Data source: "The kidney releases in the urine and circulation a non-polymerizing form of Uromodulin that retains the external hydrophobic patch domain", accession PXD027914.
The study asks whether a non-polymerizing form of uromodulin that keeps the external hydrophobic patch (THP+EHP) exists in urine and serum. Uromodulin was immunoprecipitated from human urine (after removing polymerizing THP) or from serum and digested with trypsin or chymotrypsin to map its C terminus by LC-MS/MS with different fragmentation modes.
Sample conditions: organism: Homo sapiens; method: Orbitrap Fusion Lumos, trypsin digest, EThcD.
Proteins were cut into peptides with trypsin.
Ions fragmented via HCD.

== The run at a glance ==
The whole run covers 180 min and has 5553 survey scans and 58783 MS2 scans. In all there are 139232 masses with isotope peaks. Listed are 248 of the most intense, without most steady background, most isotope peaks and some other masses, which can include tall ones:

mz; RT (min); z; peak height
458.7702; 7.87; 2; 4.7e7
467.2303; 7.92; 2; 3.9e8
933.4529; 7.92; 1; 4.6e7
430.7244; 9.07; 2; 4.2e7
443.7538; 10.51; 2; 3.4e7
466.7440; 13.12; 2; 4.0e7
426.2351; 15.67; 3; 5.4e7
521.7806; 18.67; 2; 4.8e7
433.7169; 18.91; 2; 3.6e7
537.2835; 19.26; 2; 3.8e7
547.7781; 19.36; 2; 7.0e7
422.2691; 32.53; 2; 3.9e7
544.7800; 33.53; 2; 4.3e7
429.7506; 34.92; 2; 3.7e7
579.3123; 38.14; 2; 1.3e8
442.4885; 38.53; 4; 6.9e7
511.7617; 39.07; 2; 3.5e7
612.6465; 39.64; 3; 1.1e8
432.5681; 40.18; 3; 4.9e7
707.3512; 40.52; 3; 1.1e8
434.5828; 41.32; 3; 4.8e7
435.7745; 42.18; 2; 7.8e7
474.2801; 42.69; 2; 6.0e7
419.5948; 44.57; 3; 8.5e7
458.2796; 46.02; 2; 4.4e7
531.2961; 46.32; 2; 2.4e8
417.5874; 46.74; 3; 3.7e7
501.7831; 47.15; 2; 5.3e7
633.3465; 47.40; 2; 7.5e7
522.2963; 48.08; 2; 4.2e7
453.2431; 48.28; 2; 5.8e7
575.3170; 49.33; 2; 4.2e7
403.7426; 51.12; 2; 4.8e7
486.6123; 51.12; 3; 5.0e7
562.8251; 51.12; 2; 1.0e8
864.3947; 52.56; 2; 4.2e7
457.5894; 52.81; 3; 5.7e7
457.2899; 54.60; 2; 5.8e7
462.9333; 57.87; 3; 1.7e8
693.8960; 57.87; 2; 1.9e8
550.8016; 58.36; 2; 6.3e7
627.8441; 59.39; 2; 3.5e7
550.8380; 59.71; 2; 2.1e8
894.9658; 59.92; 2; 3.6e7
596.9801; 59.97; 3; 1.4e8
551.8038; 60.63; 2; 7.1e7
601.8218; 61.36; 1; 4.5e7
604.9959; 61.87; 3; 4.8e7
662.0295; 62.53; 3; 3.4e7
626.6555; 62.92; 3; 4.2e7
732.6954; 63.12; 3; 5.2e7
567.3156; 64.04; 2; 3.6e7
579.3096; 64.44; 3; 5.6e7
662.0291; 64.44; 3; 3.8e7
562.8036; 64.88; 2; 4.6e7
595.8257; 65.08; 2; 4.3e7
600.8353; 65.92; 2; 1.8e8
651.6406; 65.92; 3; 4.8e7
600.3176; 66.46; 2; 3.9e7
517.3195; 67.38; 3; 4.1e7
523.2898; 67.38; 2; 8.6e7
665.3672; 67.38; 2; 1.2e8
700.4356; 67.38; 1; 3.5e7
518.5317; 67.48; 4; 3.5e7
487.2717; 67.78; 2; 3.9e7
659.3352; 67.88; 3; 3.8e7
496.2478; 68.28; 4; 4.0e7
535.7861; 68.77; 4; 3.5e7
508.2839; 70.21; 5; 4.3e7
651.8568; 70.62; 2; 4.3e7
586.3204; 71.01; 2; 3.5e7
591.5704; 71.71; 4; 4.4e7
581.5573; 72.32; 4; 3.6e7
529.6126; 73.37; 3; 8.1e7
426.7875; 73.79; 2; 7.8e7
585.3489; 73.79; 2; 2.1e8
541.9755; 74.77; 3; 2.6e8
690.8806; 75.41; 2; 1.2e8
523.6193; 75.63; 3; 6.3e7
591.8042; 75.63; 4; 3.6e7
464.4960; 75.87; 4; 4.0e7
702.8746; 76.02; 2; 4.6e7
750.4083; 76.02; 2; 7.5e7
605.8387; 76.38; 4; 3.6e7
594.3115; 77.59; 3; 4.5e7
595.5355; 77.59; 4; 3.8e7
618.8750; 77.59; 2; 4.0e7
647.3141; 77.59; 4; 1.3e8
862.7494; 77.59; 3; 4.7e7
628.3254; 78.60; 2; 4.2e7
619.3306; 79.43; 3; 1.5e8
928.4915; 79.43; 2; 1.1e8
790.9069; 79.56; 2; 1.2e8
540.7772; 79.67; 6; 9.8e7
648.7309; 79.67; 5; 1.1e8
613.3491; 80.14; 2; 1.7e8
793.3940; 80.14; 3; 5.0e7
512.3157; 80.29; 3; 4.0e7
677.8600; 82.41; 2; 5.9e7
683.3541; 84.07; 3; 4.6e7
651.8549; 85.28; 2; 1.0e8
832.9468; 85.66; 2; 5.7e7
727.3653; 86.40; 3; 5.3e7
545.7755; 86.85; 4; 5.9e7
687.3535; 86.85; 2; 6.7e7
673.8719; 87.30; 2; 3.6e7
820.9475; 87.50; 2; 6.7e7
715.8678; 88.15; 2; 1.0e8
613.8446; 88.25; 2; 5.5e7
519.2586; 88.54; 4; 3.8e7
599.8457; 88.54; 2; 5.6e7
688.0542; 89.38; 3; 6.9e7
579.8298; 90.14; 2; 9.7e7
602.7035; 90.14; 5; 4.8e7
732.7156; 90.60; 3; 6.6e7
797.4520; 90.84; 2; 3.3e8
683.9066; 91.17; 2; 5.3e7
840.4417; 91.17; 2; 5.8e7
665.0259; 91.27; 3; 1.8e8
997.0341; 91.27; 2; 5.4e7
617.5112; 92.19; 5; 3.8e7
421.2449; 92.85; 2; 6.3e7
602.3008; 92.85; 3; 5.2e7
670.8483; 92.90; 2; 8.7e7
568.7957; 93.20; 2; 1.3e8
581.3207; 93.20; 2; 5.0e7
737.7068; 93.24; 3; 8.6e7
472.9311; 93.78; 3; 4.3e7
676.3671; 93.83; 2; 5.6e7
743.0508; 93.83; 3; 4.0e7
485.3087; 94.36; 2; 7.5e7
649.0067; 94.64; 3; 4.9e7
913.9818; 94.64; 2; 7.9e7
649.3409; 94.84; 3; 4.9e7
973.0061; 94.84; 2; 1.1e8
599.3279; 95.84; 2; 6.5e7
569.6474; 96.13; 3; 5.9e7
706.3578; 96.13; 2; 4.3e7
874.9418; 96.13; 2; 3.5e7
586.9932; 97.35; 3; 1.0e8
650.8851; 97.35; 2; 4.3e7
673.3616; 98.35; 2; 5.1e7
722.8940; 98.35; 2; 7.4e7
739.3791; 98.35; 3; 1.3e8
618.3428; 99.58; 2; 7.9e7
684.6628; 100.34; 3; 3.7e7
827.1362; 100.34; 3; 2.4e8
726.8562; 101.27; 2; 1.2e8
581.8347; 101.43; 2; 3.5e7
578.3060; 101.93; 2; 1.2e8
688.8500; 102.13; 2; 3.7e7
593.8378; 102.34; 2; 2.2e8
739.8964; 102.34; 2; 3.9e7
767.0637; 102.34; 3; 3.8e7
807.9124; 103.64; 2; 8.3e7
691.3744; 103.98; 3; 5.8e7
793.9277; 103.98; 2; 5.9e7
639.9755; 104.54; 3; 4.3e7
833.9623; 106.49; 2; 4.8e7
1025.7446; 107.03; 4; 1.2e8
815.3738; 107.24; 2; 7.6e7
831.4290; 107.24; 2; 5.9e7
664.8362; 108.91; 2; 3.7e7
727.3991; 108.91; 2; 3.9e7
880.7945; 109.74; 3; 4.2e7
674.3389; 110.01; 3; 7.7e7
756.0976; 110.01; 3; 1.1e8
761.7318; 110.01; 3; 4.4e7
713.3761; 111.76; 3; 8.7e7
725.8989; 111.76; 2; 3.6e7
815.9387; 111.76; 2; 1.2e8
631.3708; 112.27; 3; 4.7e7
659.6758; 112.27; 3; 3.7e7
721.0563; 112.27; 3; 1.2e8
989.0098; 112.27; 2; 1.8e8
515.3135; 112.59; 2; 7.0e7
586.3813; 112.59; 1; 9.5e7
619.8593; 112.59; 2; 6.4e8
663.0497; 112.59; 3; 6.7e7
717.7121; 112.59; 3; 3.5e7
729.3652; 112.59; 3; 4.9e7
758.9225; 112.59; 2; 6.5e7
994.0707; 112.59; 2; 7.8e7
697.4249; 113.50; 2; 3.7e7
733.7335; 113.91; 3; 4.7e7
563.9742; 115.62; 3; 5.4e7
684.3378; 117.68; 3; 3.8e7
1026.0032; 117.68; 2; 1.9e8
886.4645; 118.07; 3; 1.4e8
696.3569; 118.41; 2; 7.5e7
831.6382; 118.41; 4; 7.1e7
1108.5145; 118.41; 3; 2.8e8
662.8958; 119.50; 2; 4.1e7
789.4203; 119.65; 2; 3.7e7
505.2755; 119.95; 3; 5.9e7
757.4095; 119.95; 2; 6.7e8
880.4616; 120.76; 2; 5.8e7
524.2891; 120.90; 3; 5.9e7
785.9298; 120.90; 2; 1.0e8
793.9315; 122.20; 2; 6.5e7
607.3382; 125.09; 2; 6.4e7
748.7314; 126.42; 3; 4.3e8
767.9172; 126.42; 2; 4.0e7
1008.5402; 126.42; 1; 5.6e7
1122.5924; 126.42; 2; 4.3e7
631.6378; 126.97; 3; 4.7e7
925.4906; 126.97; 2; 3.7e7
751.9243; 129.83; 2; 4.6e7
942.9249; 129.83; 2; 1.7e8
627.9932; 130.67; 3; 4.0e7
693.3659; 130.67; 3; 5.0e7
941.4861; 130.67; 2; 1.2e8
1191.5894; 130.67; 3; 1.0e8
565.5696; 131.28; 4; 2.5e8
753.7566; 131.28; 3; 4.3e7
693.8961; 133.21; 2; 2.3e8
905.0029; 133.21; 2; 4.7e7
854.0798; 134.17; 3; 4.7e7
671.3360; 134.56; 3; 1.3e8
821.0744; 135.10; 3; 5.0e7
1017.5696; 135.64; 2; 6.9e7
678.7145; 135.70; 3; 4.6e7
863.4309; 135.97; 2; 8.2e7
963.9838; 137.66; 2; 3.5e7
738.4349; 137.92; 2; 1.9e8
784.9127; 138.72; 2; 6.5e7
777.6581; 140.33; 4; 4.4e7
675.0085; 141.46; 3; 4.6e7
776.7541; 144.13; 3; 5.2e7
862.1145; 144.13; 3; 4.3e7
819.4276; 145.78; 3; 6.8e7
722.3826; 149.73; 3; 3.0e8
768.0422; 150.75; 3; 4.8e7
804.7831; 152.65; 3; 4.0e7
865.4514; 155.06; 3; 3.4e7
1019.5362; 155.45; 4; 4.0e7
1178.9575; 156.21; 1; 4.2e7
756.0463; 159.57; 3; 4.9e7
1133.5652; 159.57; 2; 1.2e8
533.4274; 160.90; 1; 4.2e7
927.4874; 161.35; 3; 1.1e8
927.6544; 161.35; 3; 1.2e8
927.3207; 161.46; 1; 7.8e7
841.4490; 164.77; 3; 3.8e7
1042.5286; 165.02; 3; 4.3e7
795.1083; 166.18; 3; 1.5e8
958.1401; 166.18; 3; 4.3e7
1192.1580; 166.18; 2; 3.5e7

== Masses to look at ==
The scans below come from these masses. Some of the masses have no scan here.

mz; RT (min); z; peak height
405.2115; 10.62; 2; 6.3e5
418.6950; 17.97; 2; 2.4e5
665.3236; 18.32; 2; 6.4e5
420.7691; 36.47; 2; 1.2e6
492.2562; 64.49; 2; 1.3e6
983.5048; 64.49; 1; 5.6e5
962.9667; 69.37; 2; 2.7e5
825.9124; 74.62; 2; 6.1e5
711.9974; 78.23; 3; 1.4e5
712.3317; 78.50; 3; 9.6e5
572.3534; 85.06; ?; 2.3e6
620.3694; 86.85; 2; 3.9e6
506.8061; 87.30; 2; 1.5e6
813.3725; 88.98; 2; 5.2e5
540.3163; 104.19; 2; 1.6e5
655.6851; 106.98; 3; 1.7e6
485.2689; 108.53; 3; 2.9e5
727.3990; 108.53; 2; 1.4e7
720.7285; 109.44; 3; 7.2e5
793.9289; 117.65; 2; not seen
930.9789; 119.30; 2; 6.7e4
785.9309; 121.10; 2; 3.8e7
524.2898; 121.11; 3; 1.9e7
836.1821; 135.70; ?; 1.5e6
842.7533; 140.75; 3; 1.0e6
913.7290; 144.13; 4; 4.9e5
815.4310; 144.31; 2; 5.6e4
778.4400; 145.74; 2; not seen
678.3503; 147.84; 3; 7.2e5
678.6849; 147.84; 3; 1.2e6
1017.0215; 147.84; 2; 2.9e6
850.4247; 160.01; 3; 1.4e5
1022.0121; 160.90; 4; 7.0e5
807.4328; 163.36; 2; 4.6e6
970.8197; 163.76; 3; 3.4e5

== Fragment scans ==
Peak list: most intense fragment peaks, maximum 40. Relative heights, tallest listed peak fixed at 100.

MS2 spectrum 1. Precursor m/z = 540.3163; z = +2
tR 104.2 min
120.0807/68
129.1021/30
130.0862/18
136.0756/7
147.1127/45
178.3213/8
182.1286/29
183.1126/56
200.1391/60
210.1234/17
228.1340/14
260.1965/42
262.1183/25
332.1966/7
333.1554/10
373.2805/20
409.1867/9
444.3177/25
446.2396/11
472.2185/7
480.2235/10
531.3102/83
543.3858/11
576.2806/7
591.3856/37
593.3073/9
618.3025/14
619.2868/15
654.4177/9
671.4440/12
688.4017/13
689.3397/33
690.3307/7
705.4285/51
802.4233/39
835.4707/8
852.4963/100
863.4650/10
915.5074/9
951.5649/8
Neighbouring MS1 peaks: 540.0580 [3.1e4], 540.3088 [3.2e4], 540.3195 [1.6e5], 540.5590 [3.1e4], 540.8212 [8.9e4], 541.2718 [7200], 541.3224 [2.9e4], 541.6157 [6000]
Assignments:
mz,ion
147.1127,y1
260.1965,y2
373.2805,y3
444.3177,y4
591.3856,y5
705.4285,y6
852.4963,y7
951.5649,y8
228.1340,b2
129.1021,y1-H2O
130.0862,y1-NH3
688.4017,y6-NH3
835.4707,y7-NH3
210.1234,b2-H2O
472.2185,b4-NH3
618.3025,b5-H2O
619.2868,b5-NH3
689.3397,b6-H2O
690.3307,b6-NH3
802.4233,b7-H2O
915.5074,b8-H2O
200.1391,a2
531.3102,precursor-H2O++
262.1183,int FN
332.1966,int FAL
333.1554,int NFA
409.1867,int FNF
446.2396,int NFAL
480.2235,int FNFA
120.0807,F immonium
Match: QVFNFALLK (confidence 0.75); alternatively QVFNFALIK (confidence 0.25)
These differ only by I and L, which have the same mass.

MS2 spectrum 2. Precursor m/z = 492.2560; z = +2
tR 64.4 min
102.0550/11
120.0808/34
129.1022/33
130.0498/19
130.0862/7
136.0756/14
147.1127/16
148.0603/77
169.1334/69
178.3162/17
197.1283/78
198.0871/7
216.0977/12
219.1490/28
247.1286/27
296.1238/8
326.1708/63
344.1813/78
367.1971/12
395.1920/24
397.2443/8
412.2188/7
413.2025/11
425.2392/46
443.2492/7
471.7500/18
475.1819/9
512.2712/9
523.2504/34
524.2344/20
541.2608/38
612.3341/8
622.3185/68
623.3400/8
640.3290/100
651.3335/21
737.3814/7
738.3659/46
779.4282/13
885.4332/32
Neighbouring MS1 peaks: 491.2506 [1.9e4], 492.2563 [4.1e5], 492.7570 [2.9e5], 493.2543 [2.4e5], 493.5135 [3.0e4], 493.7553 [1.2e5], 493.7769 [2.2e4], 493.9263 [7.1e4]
Assignments:
mz,ion
148.0603,y1
247.1286,y2
344.1813,y3
443.2492,y4
216.0977,b2
412.2188,b4
541.2608,b5
640.3290,b6
737.3814,b7
130.0498,y1-H2O
326.1708,y3-H2O
425.2392,y4-H2O
198.0871,b2-H2O
296.1238,b3-NH3
395.1920,b4-NH3
523.2504,b5-H2O
524.2344,b5-NH3
622.3185,b6-H2O
612.3341,a6
169.1334,int PV-CO
197.1283,int PV
413.2025,int SPVE
102.0550,E immonium
Match: QSPVEVPVE (confidence 0.99)

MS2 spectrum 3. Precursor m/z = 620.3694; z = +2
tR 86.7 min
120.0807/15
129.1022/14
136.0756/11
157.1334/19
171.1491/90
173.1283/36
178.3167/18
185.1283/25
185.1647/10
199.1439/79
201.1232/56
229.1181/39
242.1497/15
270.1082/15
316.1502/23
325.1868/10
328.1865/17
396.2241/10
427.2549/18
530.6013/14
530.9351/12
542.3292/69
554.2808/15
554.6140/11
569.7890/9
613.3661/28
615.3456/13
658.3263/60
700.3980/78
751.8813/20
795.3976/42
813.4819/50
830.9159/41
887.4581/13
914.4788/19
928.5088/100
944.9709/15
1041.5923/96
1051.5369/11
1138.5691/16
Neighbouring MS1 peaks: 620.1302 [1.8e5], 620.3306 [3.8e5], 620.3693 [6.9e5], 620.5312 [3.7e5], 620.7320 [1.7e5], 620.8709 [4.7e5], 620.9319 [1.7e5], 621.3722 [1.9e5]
Assignments:
mz,ion
542.3292,y5
613.3661,y6
700.3980,y7
813.4819,y8
928.5088,y9
1041.5923,y10
199.1439,b2
427.2549,b4
129.1022,y1-H2O
201.1232,y2-NH3
171.1491,a2
157.1334,int LA-CO
185.1283,int LA
229.1181,int ID
316.1502,int DLS
325.1868,int PNL
328.1865,int VID
396.2241,int APNL
Match: VVIDLSAPNLAK (confidence 0.99)

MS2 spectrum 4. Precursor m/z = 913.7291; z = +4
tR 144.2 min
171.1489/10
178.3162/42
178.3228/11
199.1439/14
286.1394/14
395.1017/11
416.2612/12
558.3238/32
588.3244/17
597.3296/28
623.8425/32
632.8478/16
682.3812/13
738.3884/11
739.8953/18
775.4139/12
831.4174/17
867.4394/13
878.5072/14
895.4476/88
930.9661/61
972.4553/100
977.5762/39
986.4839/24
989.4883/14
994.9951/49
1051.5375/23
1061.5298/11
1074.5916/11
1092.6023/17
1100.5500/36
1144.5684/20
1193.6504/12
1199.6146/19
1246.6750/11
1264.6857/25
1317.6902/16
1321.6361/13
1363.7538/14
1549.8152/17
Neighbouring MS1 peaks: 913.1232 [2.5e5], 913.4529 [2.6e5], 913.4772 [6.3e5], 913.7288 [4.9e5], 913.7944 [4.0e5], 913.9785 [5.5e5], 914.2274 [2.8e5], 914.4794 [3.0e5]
Assignments: -
Match: no confident match
Some peaks fit a peptide that may have been co-isolated: VVIVTAHSAVDTAVDAIQAGAADYLVKPC[+57.0215]SPDQLR/4 at m/z 913.48, with b2 199.1439, y3 416.2612, b9 878.5072, y8 972.4553, b10 977.5762, b11 1092.6023, y9 1100.5500, b12 1193.6504, y10 1199.6146, b13 1264.6857, b14 1363.7538, b16 1549.8152

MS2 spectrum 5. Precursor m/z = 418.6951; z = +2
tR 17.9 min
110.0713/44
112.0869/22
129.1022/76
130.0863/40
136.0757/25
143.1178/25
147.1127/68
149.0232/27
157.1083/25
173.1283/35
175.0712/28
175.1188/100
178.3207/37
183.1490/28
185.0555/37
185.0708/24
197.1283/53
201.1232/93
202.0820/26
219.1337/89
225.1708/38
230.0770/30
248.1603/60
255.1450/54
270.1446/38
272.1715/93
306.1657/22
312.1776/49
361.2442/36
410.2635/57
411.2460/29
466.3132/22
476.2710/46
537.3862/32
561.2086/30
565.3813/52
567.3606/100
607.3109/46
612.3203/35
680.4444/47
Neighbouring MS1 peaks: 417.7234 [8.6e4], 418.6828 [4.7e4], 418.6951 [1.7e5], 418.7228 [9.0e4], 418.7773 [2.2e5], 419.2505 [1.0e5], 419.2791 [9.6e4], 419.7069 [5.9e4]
Assignments:
mz,ion
147.1127,y1
248.1603,y2
361.2442,y3
476.2710,y4
607.3109,y5
230.0770,b2
129.1022,y1-H2O
130.0863,y1-NH3
202.0820,a2
Match: DNMDLTK (confidence 0.98)
Likely interfering peptide: RIPVVPR/2 at m/z 418.78, with y1 175.1188, y2 272.1715, b4 466.3132, b5 565.3813, y5 567.3606, y6 680.4444

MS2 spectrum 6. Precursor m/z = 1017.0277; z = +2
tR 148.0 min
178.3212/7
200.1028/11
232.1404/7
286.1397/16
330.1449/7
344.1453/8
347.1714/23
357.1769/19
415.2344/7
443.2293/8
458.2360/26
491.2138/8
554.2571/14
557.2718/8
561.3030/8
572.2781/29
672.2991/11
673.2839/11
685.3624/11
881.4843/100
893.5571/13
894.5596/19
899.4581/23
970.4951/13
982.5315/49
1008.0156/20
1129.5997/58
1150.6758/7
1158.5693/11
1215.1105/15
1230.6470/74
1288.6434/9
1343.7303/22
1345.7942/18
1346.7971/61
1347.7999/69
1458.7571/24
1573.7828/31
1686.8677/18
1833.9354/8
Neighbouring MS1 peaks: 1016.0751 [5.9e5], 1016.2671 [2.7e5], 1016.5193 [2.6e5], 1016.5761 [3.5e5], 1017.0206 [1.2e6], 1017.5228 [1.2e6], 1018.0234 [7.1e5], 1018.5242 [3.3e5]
Assignments:
mz,ion
232.1404,y2
458.2360,y4
572.2781,y5
685.3624,y6
881.4843,y8
982.5315,y9
1129.5997,y10
1230.6470,y11
1343.7303,y12
1458.7571,y13
1573.7828,y14
1686.8677,y15
1833.9354,y16
200.1028,b2
347.1714,b3
330.1449,b3-NH3
443.2293,b4-NH3
557.2718,b5-H2O
672.2991,b6-H2O
673.2839,b6-NH3
1008.0156,precursor-H2O++
344.1453,int LDD
491.2138,int FLDD
Match: QAFLDDLTFTPVINPEGR (confidence 0.90)

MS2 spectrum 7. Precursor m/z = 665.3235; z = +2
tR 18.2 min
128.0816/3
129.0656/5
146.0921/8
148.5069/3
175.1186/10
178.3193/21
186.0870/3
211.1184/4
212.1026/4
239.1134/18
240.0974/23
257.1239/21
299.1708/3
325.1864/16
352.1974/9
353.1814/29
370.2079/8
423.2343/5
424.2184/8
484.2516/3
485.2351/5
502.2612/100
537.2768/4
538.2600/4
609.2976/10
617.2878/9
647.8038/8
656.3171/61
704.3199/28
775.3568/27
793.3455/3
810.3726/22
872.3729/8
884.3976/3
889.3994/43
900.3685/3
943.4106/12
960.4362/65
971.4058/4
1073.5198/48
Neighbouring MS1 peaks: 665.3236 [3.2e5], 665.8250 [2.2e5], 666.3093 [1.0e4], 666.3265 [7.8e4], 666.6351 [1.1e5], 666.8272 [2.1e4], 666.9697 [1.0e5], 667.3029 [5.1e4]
Assignments:
mz,ion
175.1186,y1
502.2612,y4
617.2878,y5
704.3199,y6
775.3568,y7
889.3994,y8
960.4362,y9
1073.5198,y10
257.1239,b2
370.2079,b3
484.2516,y4-H2O
485.2351,y4-NH3
872.3729,y8-NH3
943.4106,y9-NH3
239.1134,b2-H2O
240.0974,b2-NH3
352.1974,b3-H2O
353.1814,b3-NH3
423.2343,b4-H2O
424.2184,b4-NH3
537.2768,b5-H2O
538.2600,b5-NH3
609.2976,b6-NH3
810.3726,b8-H2O
656.3171,precursor-H2O++
186.0870,int AN
299.1708,int IAN
Match: QQIANASDPTER (confidence 0.99)

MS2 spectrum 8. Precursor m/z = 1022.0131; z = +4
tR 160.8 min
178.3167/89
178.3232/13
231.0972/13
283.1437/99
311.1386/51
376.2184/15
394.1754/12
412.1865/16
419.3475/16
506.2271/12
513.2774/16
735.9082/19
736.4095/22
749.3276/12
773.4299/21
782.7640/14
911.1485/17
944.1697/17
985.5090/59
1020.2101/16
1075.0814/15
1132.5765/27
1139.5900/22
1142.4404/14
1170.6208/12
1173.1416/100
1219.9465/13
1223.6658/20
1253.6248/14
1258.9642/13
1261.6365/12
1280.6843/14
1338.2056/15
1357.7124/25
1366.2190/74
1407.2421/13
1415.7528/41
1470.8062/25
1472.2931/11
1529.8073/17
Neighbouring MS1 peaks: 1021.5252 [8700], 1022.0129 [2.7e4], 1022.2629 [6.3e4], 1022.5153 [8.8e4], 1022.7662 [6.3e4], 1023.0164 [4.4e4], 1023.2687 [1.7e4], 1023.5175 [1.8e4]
Assignments:
mz,ion
376.2184,y3
513.2774,y4
773.4299,y6
985.5090,y8
1132.5765,y9
1470.8062,y12
735.9082,y12++
1075.0814,y17++
1173.1416,y19++
1223.6658,y20++
1280.6843,y21++
1366.2190,y23++
911.1485,y23+++
1415.7528,y24++
944.1697,y24+++
1472.2931,y25++
1529.8073,y26++
1020.2101,y26+++
1258.9642,y32+++
311.1386,b2
412.1865,b3
1142.4404,b9
1357.7124,y23-NH3++
1407.2421,y24-NH3++
394.1754,b3-H2O
283.1437,a2
231.0972,int TE
736.4095,y12++ iso1
Match: FYTEEGNWDIVGNNTPVFFIRDPLKFPDFIHTQK (confidence 0.90)

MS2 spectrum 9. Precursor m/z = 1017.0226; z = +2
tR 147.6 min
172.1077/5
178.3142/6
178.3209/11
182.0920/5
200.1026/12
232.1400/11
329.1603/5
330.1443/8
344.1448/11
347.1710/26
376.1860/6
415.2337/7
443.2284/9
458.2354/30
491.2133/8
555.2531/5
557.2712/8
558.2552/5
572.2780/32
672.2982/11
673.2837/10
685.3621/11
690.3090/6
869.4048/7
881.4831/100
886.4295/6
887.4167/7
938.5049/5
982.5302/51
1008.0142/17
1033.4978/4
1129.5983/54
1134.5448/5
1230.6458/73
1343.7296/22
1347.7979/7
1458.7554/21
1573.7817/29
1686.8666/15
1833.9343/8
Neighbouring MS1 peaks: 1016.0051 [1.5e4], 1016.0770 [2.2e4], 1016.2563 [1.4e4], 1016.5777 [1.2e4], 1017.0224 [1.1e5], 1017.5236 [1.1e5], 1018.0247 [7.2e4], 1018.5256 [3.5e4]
Same precursor as scan 6 and at about the same time. Shared peaks include that scan's y9, y10, y11, y12, y13, y14, y15 and y16.
Assignments:
mz,ion
232.1400,y2
458.2354,y4
572.2780,y5
685.3621,y6
881.4831,y8
982.5302,y9
1129.5983,y10
1230.6458,y11
1343.7296,y12
1458.7554,y13
1573.7817,y14
1686.8666,y15
1833.9343,y16
200.1026,b2
347.1710,b3
690.3090,b6
555.2531,y5-NH3
182.0920,b2-H2O
329.1603,b3-H2O
330.1443,b3-NH3
443.2284,b4-NH3
557.2712,b5-H2O
558.2552,b5-NH3
672.2982,b6-H2O
673.2837,b6-NH3
886.4295,b8-H2O
887.4167,b8-NH3
1033.4978,b9-H2O
1134.5448,b10-H2O
172.1077,a2
1008.0142,precursor-H2O++
344.1448,int LDD
376.1860,int FLD
491.2133,int FLDD
Match: QAFLDDLTFTPVINPEGR (confidence 0.99)

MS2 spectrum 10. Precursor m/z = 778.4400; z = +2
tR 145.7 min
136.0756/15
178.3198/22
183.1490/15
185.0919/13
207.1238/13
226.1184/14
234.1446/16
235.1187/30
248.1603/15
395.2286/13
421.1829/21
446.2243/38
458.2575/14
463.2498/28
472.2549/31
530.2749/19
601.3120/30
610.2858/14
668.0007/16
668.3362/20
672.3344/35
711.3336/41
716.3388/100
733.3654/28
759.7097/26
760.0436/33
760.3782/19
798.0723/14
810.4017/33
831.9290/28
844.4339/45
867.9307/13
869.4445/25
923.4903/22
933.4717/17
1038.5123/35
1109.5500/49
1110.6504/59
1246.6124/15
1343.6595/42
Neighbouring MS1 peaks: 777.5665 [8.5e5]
Assignments:
mz,ion
234.1446,y2
446.2243,y4
472.2549,b4
1110.6504,b10
Match: SLRDIIALLDPDSK (confidence 0.60)

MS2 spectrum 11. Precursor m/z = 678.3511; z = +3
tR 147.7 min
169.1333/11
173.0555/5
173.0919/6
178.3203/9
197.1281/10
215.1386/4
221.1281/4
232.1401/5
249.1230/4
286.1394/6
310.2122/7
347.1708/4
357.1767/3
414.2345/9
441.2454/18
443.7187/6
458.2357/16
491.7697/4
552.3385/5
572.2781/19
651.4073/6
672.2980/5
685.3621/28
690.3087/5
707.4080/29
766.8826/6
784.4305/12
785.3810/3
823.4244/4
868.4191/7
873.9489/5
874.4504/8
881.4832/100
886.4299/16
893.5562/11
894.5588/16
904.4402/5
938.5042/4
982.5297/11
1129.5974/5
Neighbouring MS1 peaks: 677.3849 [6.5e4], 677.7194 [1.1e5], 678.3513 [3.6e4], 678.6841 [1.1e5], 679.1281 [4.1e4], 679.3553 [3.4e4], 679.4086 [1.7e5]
Same neutral mass as scan 9, at another charge and at about the same time. The peaks in common include that scan's b6, y2, y4, y5, y6, y8, y9 and y10.
Assignments:
mz,ion
232.1401,y2
458.2357,y4
572.2781,y5
685.3621,y6
784.4305,y7
881.4832,y8
441.2454,y8++
982.5297,y9
491.7697,y9++
1129.5974,y10
347.1708,b3
690.3087,b6
904.4402,b8
672.2980,b6-H2O
785.3810,b7-H2O
886.4299,b8-H2O
169.1333,int PV-CO
197.1281,int PV
215.1386,int LT
221.1281,int TF-CO
249.1230,int TF
310.2122,int PVI
Match: QAFLDDLTFTPVINPEGR (confidence 0.99)

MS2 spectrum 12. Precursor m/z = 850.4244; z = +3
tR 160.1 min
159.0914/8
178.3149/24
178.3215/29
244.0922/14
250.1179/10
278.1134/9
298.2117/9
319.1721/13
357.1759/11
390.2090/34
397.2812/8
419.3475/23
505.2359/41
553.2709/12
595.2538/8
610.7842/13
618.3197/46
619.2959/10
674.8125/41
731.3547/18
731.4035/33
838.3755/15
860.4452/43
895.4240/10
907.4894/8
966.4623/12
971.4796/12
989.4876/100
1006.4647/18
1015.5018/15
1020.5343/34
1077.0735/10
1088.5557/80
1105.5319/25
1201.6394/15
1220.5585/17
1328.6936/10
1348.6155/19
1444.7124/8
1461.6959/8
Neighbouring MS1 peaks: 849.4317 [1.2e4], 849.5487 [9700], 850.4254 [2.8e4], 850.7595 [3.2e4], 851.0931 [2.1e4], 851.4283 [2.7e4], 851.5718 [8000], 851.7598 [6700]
Assignments:
mz,ion
319.1721,y3
390.2090,y4
505.2359,y5
618.3197,y6
731.4035,y7
860.4452,y8
989.4876,y9
1088.5557,y10
1201.6394,y11
278.1134,b2
595.2538,b5
838.3755,b7
1006.4647,b9
1105.5319,b10
553.2709,b10++
1220.5585,b11
610.7842,b11++
1348.6155,b12
674.8125,b12++
1461.6959,b13
731.3547,b13++
971.4796,y9-H2O
250.1179,a2
244.0922,int DQ
357.1759,int DQL
Match: NYM[+15.9949]GLKDPAVDQLVEELIDAGSR (confidence 0.99)

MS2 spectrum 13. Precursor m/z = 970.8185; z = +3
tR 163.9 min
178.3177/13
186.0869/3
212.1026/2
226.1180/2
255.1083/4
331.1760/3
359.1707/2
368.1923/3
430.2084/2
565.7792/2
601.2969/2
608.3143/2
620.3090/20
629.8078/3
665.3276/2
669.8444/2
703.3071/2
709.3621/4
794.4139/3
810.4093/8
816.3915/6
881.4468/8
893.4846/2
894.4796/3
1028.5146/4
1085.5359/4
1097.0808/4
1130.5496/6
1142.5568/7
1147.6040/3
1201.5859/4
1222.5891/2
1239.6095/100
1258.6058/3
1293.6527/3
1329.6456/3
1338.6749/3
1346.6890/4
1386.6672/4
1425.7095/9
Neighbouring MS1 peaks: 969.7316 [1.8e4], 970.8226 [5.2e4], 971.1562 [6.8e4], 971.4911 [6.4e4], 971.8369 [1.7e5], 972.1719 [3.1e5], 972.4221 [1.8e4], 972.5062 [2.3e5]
Assignments:
mz,ion
608.3143,y5
709.3621,y6
810.4093,y7
881.4468,y8
1028.5146,y9
1085.5359,y10
1142.5568,y11
1239.6095,y12
620.3090,y12++
1338.6749,y13
669.8444,y13++
1425.7095,y14
186.0869,b2
703.3071,b7
816.3915,b8
1130.5496,b11
1201.5859,b12
1258.6058,b13
1329.6456,b14
1386.6672,b15
1222.5891,y12-NH3
255.1083,b3-H2O
368.1923,b4-H2O
212.1026,int PGG
359.1707,int PGGF
430.2084,int PGGFA
Match: NASLGEMISNLAGAGVSVPGGFATTAQAYR (confidence 0.99)

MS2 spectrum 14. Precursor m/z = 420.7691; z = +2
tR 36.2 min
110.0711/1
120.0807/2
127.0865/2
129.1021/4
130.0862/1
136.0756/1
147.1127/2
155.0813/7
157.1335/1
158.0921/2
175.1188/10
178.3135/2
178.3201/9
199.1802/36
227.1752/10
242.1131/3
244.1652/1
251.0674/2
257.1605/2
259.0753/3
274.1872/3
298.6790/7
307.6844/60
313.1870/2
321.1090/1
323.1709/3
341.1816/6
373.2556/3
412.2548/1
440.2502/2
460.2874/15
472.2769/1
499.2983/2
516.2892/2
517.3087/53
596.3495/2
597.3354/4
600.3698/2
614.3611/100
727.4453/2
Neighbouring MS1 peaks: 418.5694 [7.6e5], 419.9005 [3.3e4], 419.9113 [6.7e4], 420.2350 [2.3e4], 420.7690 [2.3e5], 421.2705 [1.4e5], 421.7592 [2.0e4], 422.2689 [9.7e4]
Assignments:
mz,ion
175.1188,y1
274.1872,y2
373.2556,y3
460.2874,y4
517.3087,y5
614.3611,y6
307.6844,y6++
727.4453,y7
227.1752,b2
158.0921,y1-NH3
257.1605,y2-NH3
499.2983,y5-H2O
596.3495,y6-H2O
597.3354,y6-NH3
298.6790,y6-H2O++
199.1802,a2
412.2548,precursor-NH3++
127.0865,int PG-CO
155.0813,int PG
242.1131,int PGS
341.1816,int PGSV
440.2502,int PGSVV
Match: ILPGSVVR (confidence 0.98)

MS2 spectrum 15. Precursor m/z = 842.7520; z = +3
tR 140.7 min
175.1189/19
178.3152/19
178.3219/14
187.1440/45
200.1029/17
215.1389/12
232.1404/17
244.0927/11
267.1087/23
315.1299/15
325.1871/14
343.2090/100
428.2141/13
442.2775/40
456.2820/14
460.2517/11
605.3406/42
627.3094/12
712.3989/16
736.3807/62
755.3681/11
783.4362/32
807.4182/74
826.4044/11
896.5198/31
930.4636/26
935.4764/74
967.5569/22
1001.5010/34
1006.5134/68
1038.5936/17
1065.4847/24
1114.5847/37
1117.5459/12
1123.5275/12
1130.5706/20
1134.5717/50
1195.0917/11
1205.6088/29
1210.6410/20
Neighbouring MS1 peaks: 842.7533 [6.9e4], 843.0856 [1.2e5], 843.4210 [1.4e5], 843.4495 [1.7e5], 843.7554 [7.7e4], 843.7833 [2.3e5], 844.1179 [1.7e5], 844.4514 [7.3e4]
Assignments:
mz,ion
175.1189,y1
1065.4847,y9
1130.5706,y20++
1195.0917,y21++
267.1087,b2
1123.5275,b10
Match: HETGEVLLDEPLKALEDEFGER (confidence 0.60)

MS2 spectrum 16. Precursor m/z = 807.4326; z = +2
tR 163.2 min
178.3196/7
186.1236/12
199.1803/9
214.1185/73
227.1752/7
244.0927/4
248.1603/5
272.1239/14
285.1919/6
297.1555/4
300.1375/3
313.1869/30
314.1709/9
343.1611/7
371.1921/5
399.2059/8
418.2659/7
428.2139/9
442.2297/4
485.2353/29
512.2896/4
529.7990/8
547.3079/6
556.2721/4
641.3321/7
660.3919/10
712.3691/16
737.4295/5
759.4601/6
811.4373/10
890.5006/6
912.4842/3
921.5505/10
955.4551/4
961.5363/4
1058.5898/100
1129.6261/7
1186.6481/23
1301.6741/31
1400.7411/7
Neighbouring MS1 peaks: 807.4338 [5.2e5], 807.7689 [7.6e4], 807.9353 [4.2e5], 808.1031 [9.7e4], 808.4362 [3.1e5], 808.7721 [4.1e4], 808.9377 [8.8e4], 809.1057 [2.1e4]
Assignments:
mz,ion
248.1603,y2
418.2659,y4
547.3079,y5
660.3919,y6
759.4601,y7
890.5006,y8
961.5363,y9
1058.5898,y10
529.7990,y10++
1129.6261,y11
1186.6481,y12
1301.6741,y13
1400.7411,y14
214.1185,b2
313.1869,b3
428.2139,b4
485.2353,b5
556.2721,b6
186.1236,a2
285.1919,a3
244.0927,int DGA
272.1239,int VDG
297.1555,int GAPA
300.1375,int PAM
314.1709,int VVD
343.1611,int VDGA
371.1921,int VVDG
399.2059,int PAMV
512.2896,int PAMVL
641.3321,int PAMVLE
Match: [+43.0058]-AVVDGAPAMVLEAVTK (confidence 0.85)

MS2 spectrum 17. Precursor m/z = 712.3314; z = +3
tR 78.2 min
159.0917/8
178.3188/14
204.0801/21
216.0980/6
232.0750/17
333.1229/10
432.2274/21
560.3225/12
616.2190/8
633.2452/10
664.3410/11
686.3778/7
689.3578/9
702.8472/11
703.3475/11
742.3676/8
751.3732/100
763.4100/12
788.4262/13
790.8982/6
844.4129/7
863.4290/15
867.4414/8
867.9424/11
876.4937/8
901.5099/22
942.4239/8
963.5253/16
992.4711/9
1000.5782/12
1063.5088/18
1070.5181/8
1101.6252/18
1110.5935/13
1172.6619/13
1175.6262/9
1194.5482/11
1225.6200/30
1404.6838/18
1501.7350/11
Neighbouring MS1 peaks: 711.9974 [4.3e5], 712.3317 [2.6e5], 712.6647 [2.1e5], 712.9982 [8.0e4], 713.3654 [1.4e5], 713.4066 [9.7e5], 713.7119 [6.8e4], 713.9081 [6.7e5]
Assignments:
mz,ion
432.2274,y4
560.3225,y5
863.4290,y8
992.4711,y9
1063.5088,y10
1194.5482,y11
1404.6838,y13
702.8472,y13++
1501.7350,y14
751.3732,y14++
844.4129,y15++
232.0750,b2
333.1229,b3
633.2452,b5
742.3676,y14-H2O++
616.2190,b5-NH3
204.0801,a2
216.0980,int TN
159.0917,W immonium
703.3475,y13++ iso1
Match: C[+57.0215]ATNWPPLMAESTDKPMGK selected as M+1 (confidence 0.99)

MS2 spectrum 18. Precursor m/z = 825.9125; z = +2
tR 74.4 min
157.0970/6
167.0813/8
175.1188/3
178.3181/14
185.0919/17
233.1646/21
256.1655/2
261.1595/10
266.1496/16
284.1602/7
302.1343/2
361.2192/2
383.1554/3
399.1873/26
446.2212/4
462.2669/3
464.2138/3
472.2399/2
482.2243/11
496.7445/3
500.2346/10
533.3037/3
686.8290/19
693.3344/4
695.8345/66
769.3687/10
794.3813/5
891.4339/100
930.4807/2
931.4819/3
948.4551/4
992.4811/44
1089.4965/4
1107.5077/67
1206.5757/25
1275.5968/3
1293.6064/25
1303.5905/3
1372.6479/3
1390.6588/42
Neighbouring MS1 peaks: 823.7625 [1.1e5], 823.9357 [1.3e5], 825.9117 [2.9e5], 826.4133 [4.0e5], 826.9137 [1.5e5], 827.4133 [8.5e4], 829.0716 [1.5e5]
Assignments:
mz,ion
175.1188,y1
361.2192,y3
462.2669,y4
533.3037,y5
693.3344,y6
794.3813,y7
891.4339,y8
446.2212,y8++
992.4811,y9
496.7445,y9++
1107.5077,y10
1206.5757,y11
1293.6064,y12
1390.6588,y13
695.8345,y13++
769.3687,y14++
261.1595,b2
1089.4965,y10-H2O
1275.5968,y12-H2O
1372.6479,y13-H2O
686.8290,y13-H2O++
233.1646,a2
157.0970,int PS-CO
167.0813,int PS-H2O
185.0919,int PS
266.1496,int PSV-H2O
284.1602,int PSV
302.1343,int SVD
399.1873,int PSVD
500.2346,int PSVDT
Match: IFPSVDTPTC[+57.0215]ATSVR (confidence 0.99)

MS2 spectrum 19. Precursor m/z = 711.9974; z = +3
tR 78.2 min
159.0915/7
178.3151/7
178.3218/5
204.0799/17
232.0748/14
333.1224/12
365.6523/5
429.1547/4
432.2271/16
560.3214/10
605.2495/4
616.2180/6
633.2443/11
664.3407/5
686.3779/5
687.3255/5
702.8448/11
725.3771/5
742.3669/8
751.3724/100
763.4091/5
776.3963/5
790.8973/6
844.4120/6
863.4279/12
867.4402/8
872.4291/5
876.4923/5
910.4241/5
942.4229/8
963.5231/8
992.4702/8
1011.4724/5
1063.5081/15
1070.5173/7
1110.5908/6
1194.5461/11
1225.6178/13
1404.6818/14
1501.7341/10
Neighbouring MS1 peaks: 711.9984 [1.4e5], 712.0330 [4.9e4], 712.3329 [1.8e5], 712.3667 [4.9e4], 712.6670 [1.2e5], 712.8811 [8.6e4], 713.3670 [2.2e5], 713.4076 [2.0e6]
Assignments:
mz,ion
432.2271,y4
560.3214,y5
776.3963,y7
863.4279,y8
992.4702,y9
1063.5081,y10
1194.5461,y11
1404.6818,y13
702.8448,y13++
1501.7341,y14
751.3724,y14++
844.4120,y15++
232.0748,b2
333.1224,b3
633.2443,b5
742.3669,y14-H2O++
429.1547,b4-H2O
616.2180,b5-NH3
204.0799,a2
605.2495,a5
159.0915,W immonium
Match: C[+57.0215]ATNWPPLMAESTDKPMGK (confidence 0.99)

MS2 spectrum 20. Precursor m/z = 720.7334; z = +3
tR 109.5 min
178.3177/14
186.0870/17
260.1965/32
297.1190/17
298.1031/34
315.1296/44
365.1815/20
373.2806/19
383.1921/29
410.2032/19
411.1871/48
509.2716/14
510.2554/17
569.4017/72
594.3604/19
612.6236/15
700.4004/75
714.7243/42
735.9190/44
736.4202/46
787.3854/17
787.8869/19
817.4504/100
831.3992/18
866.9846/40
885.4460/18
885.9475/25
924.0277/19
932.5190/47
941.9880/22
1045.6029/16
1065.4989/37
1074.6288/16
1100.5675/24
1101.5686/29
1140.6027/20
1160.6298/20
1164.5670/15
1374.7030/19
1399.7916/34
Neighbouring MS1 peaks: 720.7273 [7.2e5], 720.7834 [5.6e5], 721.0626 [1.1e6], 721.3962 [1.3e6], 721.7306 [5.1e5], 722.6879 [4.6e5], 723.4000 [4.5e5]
Assignments:
mz,ion
260.1965,y2
373.2806,y3
569.4017,y5
1074.6288,y9
594.3604,y10++
1399.7916,y12
700.4004,y12++
735.9190,y13++
817.4504,y14++
866.9846,y15++
186.0870,b2
315.1296,b3
297.1190,b3-H2O
298.1031,b3-NH3
410.2032,b4-H2O
411.1871,b4-NH3
509.2716,b5-H2O
510.2554,b5-NH3
787.3854,b14-H2O++
885.4460,b16-H2O++
941.9880,b17-H2O++
714.7243,precursor-H2O+++
736.4202,y13++ iso1
787.8869,b14-H2O++ iso1
885.9475,b16-H2O++ iso1
Match: QGELVYAPDIYARDPVLIK (confidence 0.90)

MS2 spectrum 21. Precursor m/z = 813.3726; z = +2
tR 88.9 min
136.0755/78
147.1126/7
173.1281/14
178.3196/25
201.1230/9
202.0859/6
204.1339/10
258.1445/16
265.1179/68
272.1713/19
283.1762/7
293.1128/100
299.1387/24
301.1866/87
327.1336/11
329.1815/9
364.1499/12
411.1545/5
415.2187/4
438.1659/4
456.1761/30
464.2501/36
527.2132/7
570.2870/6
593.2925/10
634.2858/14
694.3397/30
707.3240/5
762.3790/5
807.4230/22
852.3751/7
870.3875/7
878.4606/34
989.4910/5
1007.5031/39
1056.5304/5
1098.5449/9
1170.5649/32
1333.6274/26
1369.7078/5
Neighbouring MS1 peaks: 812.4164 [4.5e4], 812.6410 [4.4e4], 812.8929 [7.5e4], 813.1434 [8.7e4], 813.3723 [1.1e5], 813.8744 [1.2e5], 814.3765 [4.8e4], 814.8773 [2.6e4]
Assignments:
mz,ion
147.1126,y1
204.1339,y2
301.1866,y3
464.2501,y4
593.2925,y5
694.3397,y6
807.4230,y7
878.4606,y8
1007.5031,y9
1170.5649,y10
1333.6274,y11
293.1128,b2
456.1761,b3
283.1762,y3-H2O
989.4910,y9-H2O
438.1659,b3-H2O
265.1179,a2
299.1387,int YY-CO
327.1336,int YY
364.1499,int YEA
415.2187,int EALT
527.2132,int YYEA
136.0755,Y immonium
Match: YEYYEALTEYPGK (confidence 0.99)
Likely interfering peptide: SLGAIGTGPSAELTDHGDQSYTDLVKPEM[+15.9949]NK/4 at m/z 812.64, with b2 201.1230, b3 258.1445, b4 329.1815, y5 634.2858, y6 762.3790

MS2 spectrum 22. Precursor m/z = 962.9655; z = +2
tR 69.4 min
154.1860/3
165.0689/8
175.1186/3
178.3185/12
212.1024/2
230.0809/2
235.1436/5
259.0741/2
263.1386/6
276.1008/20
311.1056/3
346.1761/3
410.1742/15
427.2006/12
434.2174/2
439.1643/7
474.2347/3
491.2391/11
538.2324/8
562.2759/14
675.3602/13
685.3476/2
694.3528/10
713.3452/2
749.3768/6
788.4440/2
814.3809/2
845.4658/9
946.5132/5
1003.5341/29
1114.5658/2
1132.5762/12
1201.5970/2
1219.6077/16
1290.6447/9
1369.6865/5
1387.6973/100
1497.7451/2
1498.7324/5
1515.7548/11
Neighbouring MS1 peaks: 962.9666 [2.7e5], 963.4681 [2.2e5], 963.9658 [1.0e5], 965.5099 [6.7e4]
Assignments:
mz,ion
175.1186,y1
434.2174,y4
491.2391,y5
562.2759,y6
675.3602,y7
788.4440,y8
845.4658,y9
946.5132,y10
1003.5341,y11
1132.5762,y12
1219.6077,y13
1290.6447,y14
1387.6973,y15
694.3528,y15++
1515.7548,y16
263.1386,b2
410.1742,b3
538.2324,b4
1114.5658,y12-H2O
1201.5970,y13-H2O
1369.6865,y15-H2O
685.3476,y15-H2O++
1497.7451,y16-H2O
1498.7324,y16-NH3
749.3768,y16-H2O++
346.1761,b3-CH4SO
474.2347,b4-CH4SO
235.1436,a2
276.1008,int M[+15.9949]Q
311.1056,int YM[+15.9949]
439.1643,int YM[+15.9949]Q
Match: VYM[+15.9949]QPASEGTGIIAGGAMR (confidence 0.99)

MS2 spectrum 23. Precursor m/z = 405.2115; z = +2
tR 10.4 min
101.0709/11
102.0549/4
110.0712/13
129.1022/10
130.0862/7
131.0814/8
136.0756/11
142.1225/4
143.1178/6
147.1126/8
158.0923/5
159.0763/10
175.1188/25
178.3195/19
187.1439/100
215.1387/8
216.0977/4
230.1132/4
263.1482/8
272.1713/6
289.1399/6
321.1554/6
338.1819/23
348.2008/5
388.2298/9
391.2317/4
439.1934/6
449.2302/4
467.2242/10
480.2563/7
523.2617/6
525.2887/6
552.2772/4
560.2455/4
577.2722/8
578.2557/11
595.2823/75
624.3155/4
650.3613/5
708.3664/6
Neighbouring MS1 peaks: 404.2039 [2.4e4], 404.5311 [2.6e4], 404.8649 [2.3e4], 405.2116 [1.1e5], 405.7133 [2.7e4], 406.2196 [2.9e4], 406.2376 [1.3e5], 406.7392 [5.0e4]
Assignments:
mz,ion
175.1188,y1
338.1819,y2
595.2823,y5
708.3664,y6
215.1387,b2
158.0923,y1-NH3
321.1554,y2-NH3
577.2722,y5-H2O
578.2557,y5-NH3
289.1399,y5-H2O++
187.1439,a2
102.0549,E immonium
136.0756,Y immonium
Match: TLAEGYR (confidence 0.20); alternatively TLDFSAR (confidence 0.20); alternatively TIDFSAR (confidence 0.20)

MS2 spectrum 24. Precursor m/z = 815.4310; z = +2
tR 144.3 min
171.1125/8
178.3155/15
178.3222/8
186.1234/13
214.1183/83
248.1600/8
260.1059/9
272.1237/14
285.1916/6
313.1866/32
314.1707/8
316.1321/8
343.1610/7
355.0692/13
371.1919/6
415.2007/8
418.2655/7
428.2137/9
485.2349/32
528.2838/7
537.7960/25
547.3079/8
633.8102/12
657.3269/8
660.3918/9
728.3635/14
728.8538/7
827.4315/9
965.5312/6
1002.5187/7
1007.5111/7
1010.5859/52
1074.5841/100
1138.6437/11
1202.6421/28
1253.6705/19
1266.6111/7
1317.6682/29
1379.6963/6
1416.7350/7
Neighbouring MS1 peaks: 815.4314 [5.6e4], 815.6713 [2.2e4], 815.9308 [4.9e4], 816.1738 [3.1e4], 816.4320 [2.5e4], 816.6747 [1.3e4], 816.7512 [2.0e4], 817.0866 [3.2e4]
Against scan 16, the neutral mass is about 16.00 Da heavier. Recurring here: that scan's b2, b3, b4, b5, y2, y4, y5 and y6. Shifted by that mass, divided by the ion's charge: that scan's y10 to 1074.5841, y10++ to 537.7960, y12 to 1202.6421, y13 to 1317.6682, y14 to 1416.7350.
Assignments:
mz,ion
248.1600,y2
418.2655,y4
547.3079,y5
660.3918,y6
1074.5841,y10
537.7960,y10++
1202.6421,y12
1317.6682,y13
1416.7350,y14
214.1183,b2
313.1866,b3
428.2137,b4
485.2349,b5
1010.5859,y10-CH4SO
1138.6437,y12-CH4SO
1253.6705,y13-CH4SO
186.1234,a2
285.1916,a3
171.1125,int AV
272.1237,int VDG
314.1707,int VVD
316.1321,int PAM[+15.9949]
343.1610,int VDGA
371.1919,int VVDG
415.2007,int PAM[+15.9949]V
528.2838,int PAM[+15.9949]VL
657.3269,int PAM[+15.9949]VLE
Match: [+43.0058]-AVVDGAPAM[+15.9949]VLEAVTK (confidence 0.85)

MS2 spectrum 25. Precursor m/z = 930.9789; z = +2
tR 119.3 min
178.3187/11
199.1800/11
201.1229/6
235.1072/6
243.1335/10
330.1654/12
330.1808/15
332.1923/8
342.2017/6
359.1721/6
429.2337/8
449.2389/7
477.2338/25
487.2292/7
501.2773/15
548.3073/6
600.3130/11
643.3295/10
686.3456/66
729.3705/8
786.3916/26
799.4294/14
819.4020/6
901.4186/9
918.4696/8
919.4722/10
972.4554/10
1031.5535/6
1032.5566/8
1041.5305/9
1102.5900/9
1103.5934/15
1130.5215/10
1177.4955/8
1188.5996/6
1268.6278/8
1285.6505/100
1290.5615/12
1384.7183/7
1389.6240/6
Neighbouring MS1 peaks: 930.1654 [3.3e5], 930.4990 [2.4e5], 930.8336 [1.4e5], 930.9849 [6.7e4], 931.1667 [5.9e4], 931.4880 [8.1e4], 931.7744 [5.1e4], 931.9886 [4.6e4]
Assignments:
mz,ion
686.3456,y6
799.4294,y7
1041.5305,y9
1188.5996,y10
1285.6505,y11
643.3295,y11++
1384.7183,y12
235.1072,b2
477.2338,b4
1268.6278,y11-NH3
330.1808,b3-H2O
449.2389,a4
201.1229,int SL
243.1335,int LE
330.1654,int SLE
342.2017,int LEV
359.1721,int PFN
429.2337,int SLEV
487.2292,int PFNQ
600.3130,int PFNQL
Match: FSLEVPFNQLPADQQK (confidence 0.90)
Likely interfering peptide: LISNGIKNETDTSAQIAIVNEMINAK/3 at m/z 929.83, with y3 332.1923, y7 819.4020, y8 918.4696, y9 1031.5535, y10 1102.5900

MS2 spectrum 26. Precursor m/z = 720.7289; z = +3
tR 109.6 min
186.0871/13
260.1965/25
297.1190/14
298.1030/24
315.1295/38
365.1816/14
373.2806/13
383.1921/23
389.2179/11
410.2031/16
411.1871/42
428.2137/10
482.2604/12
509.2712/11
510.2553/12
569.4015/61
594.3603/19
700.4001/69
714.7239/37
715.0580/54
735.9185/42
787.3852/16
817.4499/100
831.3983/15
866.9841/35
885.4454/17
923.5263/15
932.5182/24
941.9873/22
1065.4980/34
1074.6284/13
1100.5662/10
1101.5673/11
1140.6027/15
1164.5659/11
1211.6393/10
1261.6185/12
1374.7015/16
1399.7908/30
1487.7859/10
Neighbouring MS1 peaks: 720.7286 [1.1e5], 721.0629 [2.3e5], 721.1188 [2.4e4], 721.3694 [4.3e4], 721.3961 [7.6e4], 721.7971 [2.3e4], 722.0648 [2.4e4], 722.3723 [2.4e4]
The same precursor as scan 20 and at about the same time. Recurring here: that scan's y5, y9, y10++, y12, y12++, y13++, y14++ and y15++.
Assignments:
mz,ion
260.1965,y2
373.2806,y3
569.4015,y5
1074.6284,y9
594.3603,y10++
1399.7908,y12
700.4001,y12++
735.9185,y13++
817.4499,y14++
866.9841,y15++
923.5263,y16++
186.0871,b2
315.1295,b3
428.2137,b4
297.1190,b3-H2O
298.1030,b3-NH3
410.2031,b4-H2O
411.1871,b4-NH3
509.2712,b5-H2O
510.2553,b5-NH3
787.3852,b14-H2O++
885.4454,b16-H2O++
941.9873,b17-H2O++
714.7239,precursor-H2O+++
715.0580,precursor-NH3+++
Match: QGELVYAPDIYARDPVLIK (confidence 0.99)

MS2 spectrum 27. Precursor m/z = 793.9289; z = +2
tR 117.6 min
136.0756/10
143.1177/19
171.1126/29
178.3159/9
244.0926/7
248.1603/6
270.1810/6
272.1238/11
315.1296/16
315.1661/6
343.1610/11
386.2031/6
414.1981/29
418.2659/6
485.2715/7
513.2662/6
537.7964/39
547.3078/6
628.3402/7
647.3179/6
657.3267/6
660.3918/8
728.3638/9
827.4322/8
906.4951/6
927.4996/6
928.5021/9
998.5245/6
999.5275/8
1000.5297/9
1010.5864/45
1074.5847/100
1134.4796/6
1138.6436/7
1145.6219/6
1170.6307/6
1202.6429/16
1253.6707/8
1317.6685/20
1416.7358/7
Relative to scan 24, the neutral mass is about 43.00 Da lighter. Shared peaks include that scan's y4, y5, y6, y10, y10++, y12, y13 and y14. Shifted by that mass: that scan's b2 to 171.1126, b3 to 270.1810.
Assignments:
mz,ion
248.1603,y2
418.2659,y4
547.3078,y5
660.3918,y6
906.4951,y8
1074.5847,y10
537.7964,y10++
1145.6219,y11
1202.6429,y12
1317.6685,y13
1416.7358,y14
171.1126,b2
270.1810,b3
513.2662,b6
1010.5864,y10-CH4SO
1138.6436,y12-CH4SO
1253.6707,y13-CH4SO
143.1177,a2
485.2715,a6
244.0926,int DGA
272.1238,int VDG
343.1610,int VDGA
657.3267,int PAM[+15.9949]VLE
Match: AVVDGAPAM[+15.9949]VLEAVTK (confidence 0.99)

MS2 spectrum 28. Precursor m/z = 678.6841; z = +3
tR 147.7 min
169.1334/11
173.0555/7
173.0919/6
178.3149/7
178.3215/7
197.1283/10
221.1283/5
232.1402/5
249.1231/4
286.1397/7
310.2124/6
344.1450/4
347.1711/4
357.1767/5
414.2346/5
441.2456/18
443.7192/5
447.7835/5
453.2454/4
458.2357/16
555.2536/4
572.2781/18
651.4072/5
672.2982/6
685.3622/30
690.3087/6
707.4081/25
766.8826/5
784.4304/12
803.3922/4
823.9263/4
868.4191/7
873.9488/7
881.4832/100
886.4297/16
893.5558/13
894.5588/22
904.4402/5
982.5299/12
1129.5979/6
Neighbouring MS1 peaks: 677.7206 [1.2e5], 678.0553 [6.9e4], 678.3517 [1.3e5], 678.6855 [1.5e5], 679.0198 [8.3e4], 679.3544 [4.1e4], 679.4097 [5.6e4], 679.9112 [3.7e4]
Assignments:
mz,ion
232.1402,y2
458.2357,y4
572.2781,y5
685.3622,y6
784.4304,y7
881.4832,y8
441.2456,y8++
982.5299,y9
1129.5979,y10
347.1711,b3
690.3087,b6
803.3922,b7
904.4402,b8
555.2536,y5-NH3
672.2982,b6-H2O
886.4297,b8-H2O
169.1334,int PV-CO
197.1283,int PV
221.1283,int TF-CO
249.1231,int TF
310.2124,int PVI
344.1450,int LDD
Match: QAFLDDLTFTPVINPEGR selected as M+1 (confidence 0.99)

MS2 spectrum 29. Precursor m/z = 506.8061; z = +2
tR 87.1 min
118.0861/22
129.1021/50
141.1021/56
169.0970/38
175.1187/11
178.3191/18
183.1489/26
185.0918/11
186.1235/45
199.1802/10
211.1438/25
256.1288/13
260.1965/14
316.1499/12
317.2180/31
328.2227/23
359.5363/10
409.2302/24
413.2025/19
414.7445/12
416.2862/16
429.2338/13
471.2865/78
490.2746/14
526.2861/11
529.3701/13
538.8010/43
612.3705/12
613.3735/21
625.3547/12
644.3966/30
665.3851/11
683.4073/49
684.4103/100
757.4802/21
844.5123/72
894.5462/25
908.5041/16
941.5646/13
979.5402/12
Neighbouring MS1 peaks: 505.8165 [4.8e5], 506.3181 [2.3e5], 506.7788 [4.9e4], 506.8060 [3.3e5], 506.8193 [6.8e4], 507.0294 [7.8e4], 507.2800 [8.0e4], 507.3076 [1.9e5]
Assignments:
mz,ion
260.1965,y2
317.2180,y3
416.2862,y4
529.3701,y5
644.3966,y6
757.4802,y7
844.5123,y8
941.5646,y9
471.2865,y9++
169.0970,b2
256.1288,b3
141.1021,a2
316.1499,int SLD
413.2025,int PSLD
429.2338,int SLDL
526.2861,int PSLDL
625.3547,int PSLDLV
Match: APSLDLVGKI (confidence 0.99)

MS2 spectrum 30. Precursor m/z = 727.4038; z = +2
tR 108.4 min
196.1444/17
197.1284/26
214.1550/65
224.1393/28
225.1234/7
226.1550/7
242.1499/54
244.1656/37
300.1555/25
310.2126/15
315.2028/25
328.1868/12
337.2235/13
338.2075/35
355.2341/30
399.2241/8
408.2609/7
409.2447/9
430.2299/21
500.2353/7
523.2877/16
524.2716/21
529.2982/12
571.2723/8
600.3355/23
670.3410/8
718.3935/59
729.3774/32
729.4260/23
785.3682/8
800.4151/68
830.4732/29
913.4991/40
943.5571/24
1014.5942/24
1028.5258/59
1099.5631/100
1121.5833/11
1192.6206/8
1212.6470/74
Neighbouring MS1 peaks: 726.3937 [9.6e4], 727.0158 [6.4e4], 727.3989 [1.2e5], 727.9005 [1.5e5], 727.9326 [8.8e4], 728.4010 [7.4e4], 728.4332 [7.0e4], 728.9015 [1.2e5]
Assignments:
mz,ion
244.1656,y2
315.2028,y3
430.2299,y4
529.2982,y5
600.3355,y6
729.3774,y7
800.4151,y8
913.4991,y9
1028.5258,y10
1099.5631,y11
1212.6470,y12
242.1499,b2
355.2341,b3
226.1550,y2-H2O
224.1393,b2-H2O
225.1234,b2-NH3
337.2235,b3-H2O
338.2075,b3-NH3
408.2609,b4-H2O
409.2447,b4-NH3
523.2877,b5-H2O
524.2716,b5-NH3
1121.5833,b11-H2O
1192.6206,b12-H2O
214.1550,a2
718.3935,precursor-H2O++
300.1555,int IAD
Match: QLIADLAEAVDAPK (confidence 0.90)

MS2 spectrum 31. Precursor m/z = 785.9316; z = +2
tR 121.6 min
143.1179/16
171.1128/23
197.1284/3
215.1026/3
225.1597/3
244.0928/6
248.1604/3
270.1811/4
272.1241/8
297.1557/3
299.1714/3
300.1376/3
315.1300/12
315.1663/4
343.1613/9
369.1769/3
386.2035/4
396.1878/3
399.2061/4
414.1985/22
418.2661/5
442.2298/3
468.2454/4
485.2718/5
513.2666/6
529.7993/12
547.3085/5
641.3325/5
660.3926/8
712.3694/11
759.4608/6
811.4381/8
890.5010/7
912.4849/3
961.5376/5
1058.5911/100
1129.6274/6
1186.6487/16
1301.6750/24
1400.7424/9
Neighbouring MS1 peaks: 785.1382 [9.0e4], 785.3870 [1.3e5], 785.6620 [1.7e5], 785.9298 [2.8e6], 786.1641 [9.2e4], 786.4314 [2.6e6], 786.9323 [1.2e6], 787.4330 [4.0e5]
Compared with scan 27, the neutral mass is about 15.99 Da lighter. Shared peaks include that scan's b2, b3, b6, y2, y4, y5 and y6. Shifted by that mass, divided by the ion's charge: that scan's y8 to 890.5010, y10 to 1058.5911, y10++ to 529.7993, y11 to 1129.6274, y12 to 1186.6487.
Assignments:
mz,ion
248.1604,y2
418.2661,y4
547.3085,y5
660.3926,y6
759.4608,y7
890.5010,y8
961.5376,y9
1058.5911,y10
529.7993,y10++
1129.6274,y11
1186.6487,y12
1301.6750,y13
1400.7424,y14
171.1128,b2
270.1811,b3
442.2298,b5
513.2666,b6
143.1179,a2
485.2718,a6
215.1026,int VD
244.0928,int DGA
272.1241,int VDG
297.1557,int GAPA
300.1376,int PAM
343.1613,int VDGA
399.2061,int PAMV
641.3325,int PAMVLE
Match: AVVDGAPAMVLEAVTK (confidence 0.99)

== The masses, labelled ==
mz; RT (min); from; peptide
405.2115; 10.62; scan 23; TLAEGYR (only a guess)
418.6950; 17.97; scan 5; DNMDLTK
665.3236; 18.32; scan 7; QQIANASDPTER
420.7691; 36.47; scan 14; ILPGSVVR
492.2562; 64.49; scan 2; QSPVEVPVE
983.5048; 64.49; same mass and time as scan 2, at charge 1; QSPVEVPVE
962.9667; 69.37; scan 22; VYM[+15.9949]QPASEGTGIIAGGAMR
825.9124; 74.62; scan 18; IFPSVDTPTC[+57.0215]ATSVR
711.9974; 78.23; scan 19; C[+57.0215]ATNWPPLMAESTDKPMGK
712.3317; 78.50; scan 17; C[+57.0215]ATNWPPLMAESTDKPMGK selected as M+1
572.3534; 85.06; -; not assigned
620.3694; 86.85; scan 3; VVIDLSAPNLAK
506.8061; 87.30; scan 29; APSLDLVGKI
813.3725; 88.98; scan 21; YEYYEALTEYPGK
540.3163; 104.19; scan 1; QVFNFALLK (I or L uncertain)
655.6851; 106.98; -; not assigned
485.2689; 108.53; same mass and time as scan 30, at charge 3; QLIADLAEAVDAPK
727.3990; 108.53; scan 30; QLIADLAEAVDAPK
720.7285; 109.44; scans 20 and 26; QGELVYAPDIYARDPVLIK
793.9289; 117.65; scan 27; AVVDGAPAM[+15.9949]VLEAVTK
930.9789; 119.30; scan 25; FSLEVPFNQLPADQQK
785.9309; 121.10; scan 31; AVVDGAPAMVLEAVTK
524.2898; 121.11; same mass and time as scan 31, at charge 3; AVVDGAPAMVLEAVTK
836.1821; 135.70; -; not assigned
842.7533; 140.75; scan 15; HETGEVLLDEPLKALEDEFGER (uncertain)
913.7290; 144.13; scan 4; not assigned
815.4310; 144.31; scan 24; [+43.0058]-AVVDGAPAM[+15.9949]VLEAVTK
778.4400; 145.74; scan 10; SLRDIIALLDPDSK (uncertain)
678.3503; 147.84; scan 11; QAFLDDLTFTPVINPEGR
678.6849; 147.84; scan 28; QAFLDDLTFTPVINPEGR selected as M+1
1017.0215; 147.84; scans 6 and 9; QAFLDDLTFTPVINPEGR
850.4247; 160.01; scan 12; NYM[+15.9949]GLKDPAVDQLVEELIDAGSR
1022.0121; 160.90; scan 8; FYTEEGNWDIVGNNTPVFFIRDPLKFPDFIHTQK
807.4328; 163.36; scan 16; [+43.0058]-AVVDGAPAMVLEAVTK
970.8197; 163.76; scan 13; NASLGEMISNLAGAGVSVPGGFATTAQAYR